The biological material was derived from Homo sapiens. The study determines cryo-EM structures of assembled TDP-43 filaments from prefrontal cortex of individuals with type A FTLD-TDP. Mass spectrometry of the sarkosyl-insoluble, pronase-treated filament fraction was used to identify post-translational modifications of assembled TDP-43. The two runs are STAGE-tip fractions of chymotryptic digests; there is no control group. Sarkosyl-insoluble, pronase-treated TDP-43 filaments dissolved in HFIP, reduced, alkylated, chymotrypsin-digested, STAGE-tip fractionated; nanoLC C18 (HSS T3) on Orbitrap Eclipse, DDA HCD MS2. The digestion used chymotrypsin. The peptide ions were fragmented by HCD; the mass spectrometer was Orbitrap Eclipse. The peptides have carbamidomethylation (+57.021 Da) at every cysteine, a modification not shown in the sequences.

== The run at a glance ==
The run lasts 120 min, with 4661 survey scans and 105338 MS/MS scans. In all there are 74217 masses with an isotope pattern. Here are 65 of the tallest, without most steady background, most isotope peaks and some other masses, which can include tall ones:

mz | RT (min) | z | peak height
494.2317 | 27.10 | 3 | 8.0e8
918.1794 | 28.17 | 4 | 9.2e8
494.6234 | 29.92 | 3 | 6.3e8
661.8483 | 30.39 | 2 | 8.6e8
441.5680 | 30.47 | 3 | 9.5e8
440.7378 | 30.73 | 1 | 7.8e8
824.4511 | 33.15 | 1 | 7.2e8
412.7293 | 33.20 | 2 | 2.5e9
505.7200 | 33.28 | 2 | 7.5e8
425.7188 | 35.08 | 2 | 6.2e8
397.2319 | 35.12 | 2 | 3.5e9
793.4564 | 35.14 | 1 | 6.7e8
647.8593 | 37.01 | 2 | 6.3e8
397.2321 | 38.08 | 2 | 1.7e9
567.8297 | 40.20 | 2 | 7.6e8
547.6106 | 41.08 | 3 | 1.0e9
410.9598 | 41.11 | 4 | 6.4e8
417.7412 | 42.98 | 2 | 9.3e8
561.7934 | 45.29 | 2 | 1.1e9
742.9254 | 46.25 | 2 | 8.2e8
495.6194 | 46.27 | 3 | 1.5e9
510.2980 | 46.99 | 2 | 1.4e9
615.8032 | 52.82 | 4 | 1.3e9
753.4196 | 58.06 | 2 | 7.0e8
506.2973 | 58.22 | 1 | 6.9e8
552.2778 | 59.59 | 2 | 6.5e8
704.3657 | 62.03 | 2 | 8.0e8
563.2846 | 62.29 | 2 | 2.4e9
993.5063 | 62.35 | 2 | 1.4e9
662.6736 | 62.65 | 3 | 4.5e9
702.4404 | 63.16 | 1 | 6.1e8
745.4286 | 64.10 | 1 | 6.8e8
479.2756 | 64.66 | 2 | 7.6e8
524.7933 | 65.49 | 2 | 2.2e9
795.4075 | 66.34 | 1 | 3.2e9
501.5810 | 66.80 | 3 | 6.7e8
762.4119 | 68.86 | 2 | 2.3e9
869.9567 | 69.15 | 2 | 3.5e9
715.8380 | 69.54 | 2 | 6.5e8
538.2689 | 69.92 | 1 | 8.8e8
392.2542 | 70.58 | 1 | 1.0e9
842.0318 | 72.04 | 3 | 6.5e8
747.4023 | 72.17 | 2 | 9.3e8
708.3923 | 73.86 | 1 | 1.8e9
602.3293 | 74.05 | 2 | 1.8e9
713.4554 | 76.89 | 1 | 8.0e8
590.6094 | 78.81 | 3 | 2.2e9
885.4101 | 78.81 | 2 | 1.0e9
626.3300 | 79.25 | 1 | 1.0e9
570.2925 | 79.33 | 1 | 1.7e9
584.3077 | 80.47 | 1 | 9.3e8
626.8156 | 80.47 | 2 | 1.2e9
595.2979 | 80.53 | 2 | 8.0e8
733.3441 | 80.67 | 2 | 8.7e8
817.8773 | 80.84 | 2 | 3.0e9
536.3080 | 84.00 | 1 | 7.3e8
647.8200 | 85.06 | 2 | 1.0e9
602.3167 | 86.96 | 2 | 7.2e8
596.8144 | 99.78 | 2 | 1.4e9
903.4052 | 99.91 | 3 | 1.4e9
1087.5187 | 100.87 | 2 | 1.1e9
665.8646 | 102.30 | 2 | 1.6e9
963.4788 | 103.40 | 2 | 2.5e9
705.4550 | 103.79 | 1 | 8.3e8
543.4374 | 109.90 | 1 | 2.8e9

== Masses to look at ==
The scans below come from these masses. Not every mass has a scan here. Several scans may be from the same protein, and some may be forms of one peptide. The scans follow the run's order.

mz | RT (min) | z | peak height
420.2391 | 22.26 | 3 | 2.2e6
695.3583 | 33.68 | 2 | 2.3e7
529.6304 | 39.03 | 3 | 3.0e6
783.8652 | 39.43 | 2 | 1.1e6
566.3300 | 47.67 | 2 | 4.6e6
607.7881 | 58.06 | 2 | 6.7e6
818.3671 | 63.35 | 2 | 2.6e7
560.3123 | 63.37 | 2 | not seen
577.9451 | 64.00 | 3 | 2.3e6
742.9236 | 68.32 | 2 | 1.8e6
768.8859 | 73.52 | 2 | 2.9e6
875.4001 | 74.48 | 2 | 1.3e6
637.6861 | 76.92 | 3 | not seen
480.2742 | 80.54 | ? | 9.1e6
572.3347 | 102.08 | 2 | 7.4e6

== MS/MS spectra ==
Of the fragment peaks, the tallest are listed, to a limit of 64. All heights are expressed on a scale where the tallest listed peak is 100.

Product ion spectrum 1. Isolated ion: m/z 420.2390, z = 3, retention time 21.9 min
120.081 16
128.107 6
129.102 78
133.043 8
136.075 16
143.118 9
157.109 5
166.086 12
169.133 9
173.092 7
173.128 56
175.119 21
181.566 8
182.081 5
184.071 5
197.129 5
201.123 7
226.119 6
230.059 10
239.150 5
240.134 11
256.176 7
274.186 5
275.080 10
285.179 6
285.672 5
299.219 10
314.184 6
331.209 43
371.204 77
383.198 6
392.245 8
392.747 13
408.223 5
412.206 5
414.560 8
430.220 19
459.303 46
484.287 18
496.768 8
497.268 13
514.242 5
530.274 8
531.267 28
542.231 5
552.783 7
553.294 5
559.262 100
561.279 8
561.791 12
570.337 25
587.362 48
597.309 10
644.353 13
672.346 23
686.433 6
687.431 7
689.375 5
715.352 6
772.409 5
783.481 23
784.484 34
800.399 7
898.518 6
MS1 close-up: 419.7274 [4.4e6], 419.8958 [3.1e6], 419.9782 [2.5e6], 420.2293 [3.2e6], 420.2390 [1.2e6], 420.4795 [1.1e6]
Candidates, best first:
  RWSEIQKGVR [high, 99%]
What each peak is: 157.109 (y(1)-H2O); 175.119 (y(1)); 256.176 (y(2)-H2O); 274.186 (y(2)); 285.672 (y(5)-NH3^2); 314.184 (y(3)-NH3); 331.209 (y(3)); 412.206 (b(3)-H2O); 414.560 (prec-NH3^3); 430.220 (b(3)); 459.303 (y(4)); 531.267 (a(4)); 542.231 (b(4)-NH3); 559.262 (b(4)); 570.337 (y(5)-NH3); 587.362 (y(5)); 644.353 (a(5)); 672.346 (b(5)); 772.409 (a(6)); 800.399 (b(6)); 898.518 (y(8)-H2O)

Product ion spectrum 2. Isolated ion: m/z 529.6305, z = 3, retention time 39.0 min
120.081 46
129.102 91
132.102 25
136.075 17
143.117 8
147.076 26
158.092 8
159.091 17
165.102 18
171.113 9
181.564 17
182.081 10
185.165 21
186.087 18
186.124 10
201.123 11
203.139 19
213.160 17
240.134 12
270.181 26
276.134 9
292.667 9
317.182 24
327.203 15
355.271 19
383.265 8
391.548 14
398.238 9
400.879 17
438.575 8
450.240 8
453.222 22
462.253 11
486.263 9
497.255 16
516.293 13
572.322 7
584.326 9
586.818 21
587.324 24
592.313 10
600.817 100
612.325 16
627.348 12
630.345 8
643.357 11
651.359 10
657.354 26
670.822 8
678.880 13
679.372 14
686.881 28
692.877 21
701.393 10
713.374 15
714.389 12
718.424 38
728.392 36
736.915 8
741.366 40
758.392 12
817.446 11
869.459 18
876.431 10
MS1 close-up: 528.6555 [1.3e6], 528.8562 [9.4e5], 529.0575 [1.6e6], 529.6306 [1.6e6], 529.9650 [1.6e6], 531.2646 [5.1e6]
Candidates, best first:
  GGQGRGVEKPPHLAAL [high, 99%]
What each peak is: 132.102 (y(1)); 203.139 (y(2)); 516.293 (int. PPHLA); 584.326 (a(7)); 592.313 (b(12)-NH3^2); 600.817 (b(12)^2); 612.325 (b(7)); 657.354 (b(13)^2); 692.877 (b(14)^2); 718.424 (y(7)); 728.392 (b(15)^2); 736.915 (y(14)^2); 741.366 (b(8)); 869.459 (b(9))

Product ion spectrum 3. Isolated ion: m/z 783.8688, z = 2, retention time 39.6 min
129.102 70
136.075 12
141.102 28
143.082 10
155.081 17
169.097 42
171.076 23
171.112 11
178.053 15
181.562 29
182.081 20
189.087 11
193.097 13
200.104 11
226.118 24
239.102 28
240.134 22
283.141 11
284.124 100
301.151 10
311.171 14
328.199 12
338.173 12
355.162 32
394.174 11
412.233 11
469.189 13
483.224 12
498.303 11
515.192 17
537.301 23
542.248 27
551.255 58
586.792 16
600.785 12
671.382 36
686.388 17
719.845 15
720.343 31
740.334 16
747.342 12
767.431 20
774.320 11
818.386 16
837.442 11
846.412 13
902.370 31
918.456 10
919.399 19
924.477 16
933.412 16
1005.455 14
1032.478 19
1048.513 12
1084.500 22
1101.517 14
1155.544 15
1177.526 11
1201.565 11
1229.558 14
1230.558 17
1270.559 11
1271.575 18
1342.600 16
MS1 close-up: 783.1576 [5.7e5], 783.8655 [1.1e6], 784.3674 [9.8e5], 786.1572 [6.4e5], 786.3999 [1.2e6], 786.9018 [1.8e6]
Candidates, best first:
  GAPADACSTAQKAVGY [fairly high, 90%]
What each peak is: 136.075 (imm Y); 182.081 (y(1)); 226.118 (b(3)); 239.102 (y(2)); 240.134 (int. APA); 283.141 (int. TAQ-H2O); 284.124 (int. PAD); 301.151 (int. TAQ); 328.199 (int. AQK); 338.173 (y(3)); 355.162 (int. APAD); 394.174 (b(5)-H2O); 483.224 (b(6)); 515.192 (int. PADAC); 537.301 (y(5)); 719.845 (y(14)^2); 837.442 (y(8)); 902.370 (b(10)); 924.477 (y(9)); 1084.500 (y(10)); 1155.544 (y(11)); 1201.565 (a(13)); 1229.558 (b(13)); 1230.558 (b(13) isotope); 1270.559 (y(12))

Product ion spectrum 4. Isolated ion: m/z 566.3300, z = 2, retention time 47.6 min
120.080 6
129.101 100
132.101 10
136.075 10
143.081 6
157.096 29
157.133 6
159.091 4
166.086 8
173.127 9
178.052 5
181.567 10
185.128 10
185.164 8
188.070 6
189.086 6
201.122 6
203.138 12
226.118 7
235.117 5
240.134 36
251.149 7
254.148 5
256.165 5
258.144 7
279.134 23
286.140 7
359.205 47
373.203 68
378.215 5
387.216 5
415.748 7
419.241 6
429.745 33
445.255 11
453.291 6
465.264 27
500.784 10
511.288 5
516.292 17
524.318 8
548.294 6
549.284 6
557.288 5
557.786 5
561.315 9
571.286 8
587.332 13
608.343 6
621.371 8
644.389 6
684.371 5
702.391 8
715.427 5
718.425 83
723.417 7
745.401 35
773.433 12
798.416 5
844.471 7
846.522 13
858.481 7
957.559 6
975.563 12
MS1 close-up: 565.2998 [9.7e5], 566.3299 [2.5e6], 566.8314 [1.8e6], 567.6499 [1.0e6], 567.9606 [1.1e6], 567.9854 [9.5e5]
Compared with scan 2, this peptide measures about 455.22 Da lighter. Recurring here: that scan's y(1), y(2) and y(7). Moved by the same mass, divided by the ion's charge: that scan's b(7) to 157.096 (b(2) here), b(8) to 286.140 (b(3) here), b(12)^2 to 373.203 (b(7)^2 here), b(13)^2 to 429.745 (b(8)^2 here), b(14)^2 to 465.264 (b(9)^2 here).
Candidates, best first:
  GVEKPPHLAAL [high, 99%]
What each peak is: 129.101 (a(2)); 132.101 (y(1)); 143.081 (int. AA); 157.096 (b(2)); 185.128 (y(2)-H2O); 203.138 (y(2)); 235.117 (int. PH); 251.149 (int. HL); 256.165 (y(3)-H2O); 258.144 (a(3)); 286.140 (b(3)); 373.203 (b(7)^2); 419.241 (int. PHLA); 429.745 (b(8)^2); 445.255 (int. PPHL); 465.264 (b(9)^2); 500.784 (b(10)^2); 511.288 (b(5)); 516.292 (int. PPHLA); 524.318 (y(5)); 587.332 (int. PPHLAA); 608.343 (b(6)); 621.371 (y(6)); 718.425 (y(7)); 745.401 (b(7)); 846.522 (y(8)); 858.481 (b(8)); 957.559 (y(9)-H2O); 975.563 (y(9))

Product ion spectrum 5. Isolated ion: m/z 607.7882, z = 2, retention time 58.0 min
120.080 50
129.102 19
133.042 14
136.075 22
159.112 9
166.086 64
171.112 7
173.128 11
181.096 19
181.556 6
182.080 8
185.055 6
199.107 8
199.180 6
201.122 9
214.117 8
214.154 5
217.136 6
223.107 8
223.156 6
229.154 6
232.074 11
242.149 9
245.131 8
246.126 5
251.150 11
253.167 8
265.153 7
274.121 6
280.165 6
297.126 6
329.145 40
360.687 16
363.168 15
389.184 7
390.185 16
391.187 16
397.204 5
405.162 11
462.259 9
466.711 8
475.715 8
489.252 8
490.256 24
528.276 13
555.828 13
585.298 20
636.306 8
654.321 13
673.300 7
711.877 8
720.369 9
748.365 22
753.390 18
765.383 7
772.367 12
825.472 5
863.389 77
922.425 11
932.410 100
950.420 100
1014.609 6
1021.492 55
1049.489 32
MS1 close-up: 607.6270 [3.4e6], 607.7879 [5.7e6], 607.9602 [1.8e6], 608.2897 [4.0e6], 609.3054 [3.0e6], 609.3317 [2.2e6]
Candidates, best first:
  IREEGYDSVF [high, 99%]
What each peak is: 120.080 (imm F); 136.075 (imm Y); 166.086 (y(1)); 253.167 (b(2)-NH3); 265.153 (y(2)); 466.711 (b(8)-H2O^2); 475.715 (b(8)^2); 528.276 (b(4)); 585.298 (b(5)); 720.369 (a(6)); 748.365 (b(6)); 863.389 (b(7)); 922.425 (a(8)); 932.410 (b(8)-H2O); 950.420 (b(8)); 1021.492 (a(9)); 1049.489 (b(9))

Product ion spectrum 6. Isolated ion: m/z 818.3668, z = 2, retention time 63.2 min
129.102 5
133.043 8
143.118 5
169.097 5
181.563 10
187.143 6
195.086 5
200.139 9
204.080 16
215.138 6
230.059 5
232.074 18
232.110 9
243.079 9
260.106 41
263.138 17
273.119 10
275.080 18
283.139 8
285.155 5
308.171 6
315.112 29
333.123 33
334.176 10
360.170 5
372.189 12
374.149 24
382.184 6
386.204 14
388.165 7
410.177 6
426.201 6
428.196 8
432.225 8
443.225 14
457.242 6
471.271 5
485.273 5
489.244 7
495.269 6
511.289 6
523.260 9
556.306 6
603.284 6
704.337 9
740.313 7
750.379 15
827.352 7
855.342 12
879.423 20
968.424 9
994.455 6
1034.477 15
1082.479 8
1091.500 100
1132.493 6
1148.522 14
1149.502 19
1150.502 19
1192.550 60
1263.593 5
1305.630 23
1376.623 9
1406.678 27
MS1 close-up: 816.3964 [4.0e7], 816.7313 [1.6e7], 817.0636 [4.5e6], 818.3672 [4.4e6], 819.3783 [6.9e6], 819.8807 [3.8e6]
Candidates, best first:
  VCNIDGCLTNGHIY [high, 99%]
What each peak is: 133.043 (imm C(cam)); 232.110 (a(2)); 260.106 (b(2)); 374.149 (b(3)); 432.225 (y(3)); 489.244 (y(4)); 603.284 (y(5)); 704.337 (y(6)); 1034.477 (y(9)); 1149.502 (y(10)); 1150.502 (y(10) isotope); 1376.623 (y(12))

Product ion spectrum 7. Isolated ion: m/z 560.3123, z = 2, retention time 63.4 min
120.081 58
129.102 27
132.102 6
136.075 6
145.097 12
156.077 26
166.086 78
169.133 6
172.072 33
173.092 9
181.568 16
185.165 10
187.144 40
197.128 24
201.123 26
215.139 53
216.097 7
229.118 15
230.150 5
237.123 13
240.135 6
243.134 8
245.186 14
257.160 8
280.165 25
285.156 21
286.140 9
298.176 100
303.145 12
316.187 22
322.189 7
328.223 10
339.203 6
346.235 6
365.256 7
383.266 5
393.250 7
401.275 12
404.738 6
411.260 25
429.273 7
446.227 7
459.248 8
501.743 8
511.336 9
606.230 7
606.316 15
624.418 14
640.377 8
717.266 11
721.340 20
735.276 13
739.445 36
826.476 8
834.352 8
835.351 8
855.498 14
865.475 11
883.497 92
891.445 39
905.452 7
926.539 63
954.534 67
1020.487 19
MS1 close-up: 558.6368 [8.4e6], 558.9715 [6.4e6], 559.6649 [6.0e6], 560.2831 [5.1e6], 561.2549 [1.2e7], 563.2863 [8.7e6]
Candidates, best first:
  VLRAALDSGAF [high, 99%]
What each peak is: 120.081 (imm F); 166.086 (y(1)); 185.165 (a(2)); 216.097 (int. SGA); 237.123 (y(2)); 404.738 (b(8)-H2O^2); 511.336 (b(5)); 624.418 (b(6)); 739.445 (b(7)); 826.476 (b(8)); 855.498 (a(9)); 883.497 (b(9)); 926.539 (a(10)); 954.534 (b(10))
Probable co-eluting peptide: VEGLDFHRF, 2+, precursor 560.28. Ions: 229.118 (b(2)); 286.140 (b(3)); 322.189 (y(2)); 459.248 (y(3)); 606.316 (y(4)); 721.340 (y(5)); 891.445 (y(7)); 1020.487 (y(8))

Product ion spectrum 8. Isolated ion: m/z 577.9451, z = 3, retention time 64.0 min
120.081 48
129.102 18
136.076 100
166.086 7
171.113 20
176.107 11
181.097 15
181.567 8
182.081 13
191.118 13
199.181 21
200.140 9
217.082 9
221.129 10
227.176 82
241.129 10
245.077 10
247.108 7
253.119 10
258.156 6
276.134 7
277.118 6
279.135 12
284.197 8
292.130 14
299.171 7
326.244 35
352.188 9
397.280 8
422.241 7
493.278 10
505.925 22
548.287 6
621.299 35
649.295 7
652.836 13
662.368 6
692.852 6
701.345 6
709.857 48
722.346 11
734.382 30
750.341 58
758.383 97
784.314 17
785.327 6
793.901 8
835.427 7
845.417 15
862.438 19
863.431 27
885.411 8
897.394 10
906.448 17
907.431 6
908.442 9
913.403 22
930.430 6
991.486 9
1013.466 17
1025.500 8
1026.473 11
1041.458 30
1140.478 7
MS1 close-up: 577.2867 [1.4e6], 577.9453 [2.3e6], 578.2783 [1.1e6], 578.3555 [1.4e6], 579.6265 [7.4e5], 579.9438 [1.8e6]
Candidates, best first:
  VSTDHDEIENVAKQF [fairly high, 90%]
What each peak is: 120.081 (imm F); 166.086 (y(1)); 276.134 (y(2)-H2O); 277.118 (y(2)-NH3); 422.241 (y(3)); 493.278 (y(4)); 784.314 (b(7)); 835.427 (y(7)); 897.394 (b(8)); 1140.478 (b(10))

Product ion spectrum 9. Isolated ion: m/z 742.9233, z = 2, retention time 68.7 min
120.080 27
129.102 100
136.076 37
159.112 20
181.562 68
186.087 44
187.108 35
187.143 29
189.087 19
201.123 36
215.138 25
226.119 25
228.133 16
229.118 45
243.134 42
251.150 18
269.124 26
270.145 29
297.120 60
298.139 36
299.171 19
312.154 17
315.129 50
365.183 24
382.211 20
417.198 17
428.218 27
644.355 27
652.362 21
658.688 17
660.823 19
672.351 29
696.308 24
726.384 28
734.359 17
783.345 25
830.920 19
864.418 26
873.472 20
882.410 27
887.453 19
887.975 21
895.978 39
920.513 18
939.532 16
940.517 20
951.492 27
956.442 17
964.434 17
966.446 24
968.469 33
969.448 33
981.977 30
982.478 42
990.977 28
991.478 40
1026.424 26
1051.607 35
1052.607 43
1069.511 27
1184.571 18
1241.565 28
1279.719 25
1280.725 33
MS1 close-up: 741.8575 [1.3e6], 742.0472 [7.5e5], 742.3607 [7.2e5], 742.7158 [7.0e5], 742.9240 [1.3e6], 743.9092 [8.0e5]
Candidates, best first: no reliable match

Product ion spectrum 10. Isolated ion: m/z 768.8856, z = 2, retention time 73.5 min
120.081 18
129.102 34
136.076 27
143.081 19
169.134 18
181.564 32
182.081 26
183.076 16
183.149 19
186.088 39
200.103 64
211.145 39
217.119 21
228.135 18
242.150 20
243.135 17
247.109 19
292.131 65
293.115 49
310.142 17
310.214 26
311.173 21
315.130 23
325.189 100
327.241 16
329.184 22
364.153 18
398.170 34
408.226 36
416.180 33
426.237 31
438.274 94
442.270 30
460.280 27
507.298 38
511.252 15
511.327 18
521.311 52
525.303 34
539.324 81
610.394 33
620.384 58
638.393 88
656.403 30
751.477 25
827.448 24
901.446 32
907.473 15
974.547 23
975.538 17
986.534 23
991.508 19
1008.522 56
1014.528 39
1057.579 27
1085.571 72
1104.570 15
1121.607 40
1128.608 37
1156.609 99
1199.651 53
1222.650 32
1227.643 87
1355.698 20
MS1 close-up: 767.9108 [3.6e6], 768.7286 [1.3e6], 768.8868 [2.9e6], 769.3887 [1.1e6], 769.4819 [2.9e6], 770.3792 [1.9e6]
Candidates, best first:
  [Acetyl]-SGQTLTDRIAAAQY [high, 99%]
What each peak is: 136.076 (imm Y); 182.081 (y(1)); 292.131 (y(2)-H2O); 293.115 (y(2)-NH3); 310.142 (y(2)); 315.130 (b(3)); 364.153 (y(3)-NH3); 398.170 (b(4)-H2O); 416.180 (b(4)); 511.252 (b(5)-H2O); 901.446 (b(8)); 907.473 (y(8)); 986.534 (a(9)); 991.508 (y(9)-NH3); 1008.522 (y(9)); 1014.528 (b(9)); 1085.571 (b(10)); 1104.570 (y(10)-NH3); 1121.607 (y(10)); 1128.608 (a(11)); 1156.609 (b(11)); 1199.651 (a(12)); 1222.650 (y(11)); 1227.643 (b(12)); 1355.698 (b(13))

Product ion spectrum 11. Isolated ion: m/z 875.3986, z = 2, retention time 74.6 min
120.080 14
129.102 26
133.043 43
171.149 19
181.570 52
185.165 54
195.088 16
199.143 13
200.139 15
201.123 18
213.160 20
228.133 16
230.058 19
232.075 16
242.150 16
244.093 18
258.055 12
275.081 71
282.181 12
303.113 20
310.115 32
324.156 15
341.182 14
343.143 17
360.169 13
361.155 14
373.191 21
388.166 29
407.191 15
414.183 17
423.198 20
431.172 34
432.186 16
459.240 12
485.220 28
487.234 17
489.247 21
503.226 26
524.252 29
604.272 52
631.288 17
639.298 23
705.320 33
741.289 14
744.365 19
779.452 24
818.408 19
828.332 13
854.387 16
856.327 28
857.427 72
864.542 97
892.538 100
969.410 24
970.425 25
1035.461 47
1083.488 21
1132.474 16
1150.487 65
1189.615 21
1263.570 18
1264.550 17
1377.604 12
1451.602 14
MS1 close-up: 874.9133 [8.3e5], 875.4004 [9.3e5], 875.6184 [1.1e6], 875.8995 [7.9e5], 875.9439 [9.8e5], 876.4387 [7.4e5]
Compared with scan 6, this peptide measures about 114.06 Da heavier. The peaks in common include scan 6's y(4). Moved by the same mass: scan 6's y(6) to 818.408 (y(7) here), y(10) to 1263.570 (y(11) here).
Candidates, best first:
  LVCNIDGCLTN[Deamidated]GHIY [high, 99%]
What each peak is: 133.043 (imm C(cam)); 185.165 (a(2)); 213.160 (b(2)); 310.115 (int. N[Deamidated]GH); 373.191 (b(3)); 388.166 (int. CNI); 423.198 (int. N[Deamidated]GHI); 459.240 (a(4)); 487.234 (b(4)); 489.247 (y(4)); 604.272 (y(5)); 705.320 (y(6)); 818.408 (y(7)); 1035.461 (y(9)); 1132.474 (y(10)-H2O); 1150.487 (y(10)); 1263.570 (y(11)); 1377.604 (y(12))

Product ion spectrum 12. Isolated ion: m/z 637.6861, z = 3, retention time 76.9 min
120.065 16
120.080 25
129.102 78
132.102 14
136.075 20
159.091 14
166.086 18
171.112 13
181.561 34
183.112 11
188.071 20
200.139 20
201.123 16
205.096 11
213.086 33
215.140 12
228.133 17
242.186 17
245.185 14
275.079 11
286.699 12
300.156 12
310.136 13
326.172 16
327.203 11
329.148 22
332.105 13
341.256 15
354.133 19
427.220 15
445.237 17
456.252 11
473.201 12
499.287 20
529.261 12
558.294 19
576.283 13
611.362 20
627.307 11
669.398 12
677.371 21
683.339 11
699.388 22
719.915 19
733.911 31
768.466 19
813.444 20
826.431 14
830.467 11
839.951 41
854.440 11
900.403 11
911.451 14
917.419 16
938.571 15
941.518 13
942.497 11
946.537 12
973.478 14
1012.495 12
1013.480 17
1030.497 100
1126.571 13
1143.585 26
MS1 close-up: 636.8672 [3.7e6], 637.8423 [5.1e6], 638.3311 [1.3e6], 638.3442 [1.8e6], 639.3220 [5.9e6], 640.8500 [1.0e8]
Candidates, best first:
  LKVAEQVGIDKGDIPDLT [high, 98%]
What each peak is: 120.065 (y(1)); 215.140 (y(2)-H2O); 242.186 (b(2)); 300.156 (int. VAE); 326.172 (int. DIP); 341.256 (b(3)); 427.220 (y(4)-H2O); 669.398 (b(6)); 677.371 (b(13)^2); 733.911 (b(14)^2); 768.466 (b(7)); 826.431 (y(16)-H2O^2); 839.951 (b(16)^2); 938.571 (b(9)); 973.478 (y(9)); 1126.571 (y(11)-NH3); 1143.585 (y(11))

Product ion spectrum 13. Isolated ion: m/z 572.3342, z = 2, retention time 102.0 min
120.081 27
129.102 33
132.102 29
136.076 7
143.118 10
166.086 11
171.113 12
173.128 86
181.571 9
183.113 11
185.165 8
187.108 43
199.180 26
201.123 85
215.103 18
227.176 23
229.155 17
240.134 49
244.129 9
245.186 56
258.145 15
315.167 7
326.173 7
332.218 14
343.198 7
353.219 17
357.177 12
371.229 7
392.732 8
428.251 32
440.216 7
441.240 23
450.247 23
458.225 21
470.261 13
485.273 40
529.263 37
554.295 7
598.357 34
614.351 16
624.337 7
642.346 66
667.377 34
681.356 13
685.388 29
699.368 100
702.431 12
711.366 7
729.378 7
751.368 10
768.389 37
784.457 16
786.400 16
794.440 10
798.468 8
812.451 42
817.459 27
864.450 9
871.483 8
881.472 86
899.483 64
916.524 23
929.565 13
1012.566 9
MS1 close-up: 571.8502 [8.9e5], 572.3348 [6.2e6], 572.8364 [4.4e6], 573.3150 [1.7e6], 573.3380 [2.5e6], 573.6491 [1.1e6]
Candidates, best first:
  DVKDAIGISLL [high, 99%]
What each peak is: 132.102 (y(1)); 143.118 (int. IG-CO); 171.113 (int. IG); 173.128 (int. IS-CO); 183.113 (int. IS-H2O); 187.108 (a(2)); 201.123 (int. IS); 215.103 (b(2)); 227.176 (y(2)-H2O); 240.134 (int. GIS-H2O); 244.129 (int. KD); 245.186 (y(2)); 258.145 (int. GIS); 315.167 (int. KDA); 326.173 (b(3)-NH3); 332.218 (y(3)); 343.198 (b(3)); 357.177 (int. DAIG); 371.229 (int. IGIS); 428.251 (int. KDAI); 440.216 (b(4)-H2O); 441.240 (b(9)-H2O^2); 450.247 (b(9)^2); 458.225 (b(4)); 529.263 (b(5)); 614.351 (a(6)); 624.337 (b(6)-H2O); 642.346 (b(6)); 681.356 (b(7)-H2O); 699.368 (b(7)); 784.457 (a(8)); 794.440 (b(8)-H2O); 812.451 (b(8)); 871.483 (a(9)); 881.472 (b(9)-H2O); 899.483 (b(9)); 929.565 (y(9)); 1012.566 (b(10))

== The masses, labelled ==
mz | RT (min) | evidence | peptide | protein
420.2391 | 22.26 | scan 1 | RWSEIQKGVR | CMAS
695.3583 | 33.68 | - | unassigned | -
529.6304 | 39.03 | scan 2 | GGQGRGVEKPPHLAAL | CMAS
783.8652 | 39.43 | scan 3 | GAPADACSTAQKAVGY | CMAS
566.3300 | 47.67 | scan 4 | GVEKPPHLAAL | CMAS
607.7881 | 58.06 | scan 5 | IREEGYDSVF | CMAS
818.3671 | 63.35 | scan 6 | VCNIDGCLTNGHIY | CMAS
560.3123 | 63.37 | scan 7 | VLRAALDSGAF | CMAS
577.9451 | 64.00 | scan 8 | VSTDHDEIENVAKQF | CMAS
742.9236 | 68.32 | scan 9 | unassigned | -
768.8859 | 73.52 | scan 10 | [Acetyl]-SGQTLTDRIAAAQY | SNAP91
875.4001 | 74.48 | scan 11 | LVCNIDGCLTN[Deamidated]GHIY | CMAS
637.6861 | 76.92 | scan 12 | LKVAEQVGIDKGDIPDLT | SNAP91
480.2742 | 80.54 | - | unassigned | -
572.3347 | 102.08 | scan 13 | DVKDAIGISLL | CMAS

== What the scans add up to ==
- Scans 1, 2, 3, 4, 5, 6, 7, 8, 11 and 13: 10 peptides of N-acylneuraminate cytidylyltransferase (CMAS, Q8NFW8). These scans cover residues 33-48, 75-85, 90-104, 161-170, 179-188, 278-292, 304-314 and 388-403 of its 434 residues.
- Scans 10 and 12: 2 peptides of Clathrin coat assembly protein AP180 (SNAP91, O60641). These scans cover residues 2-15 and 251-268 of its 907 residues.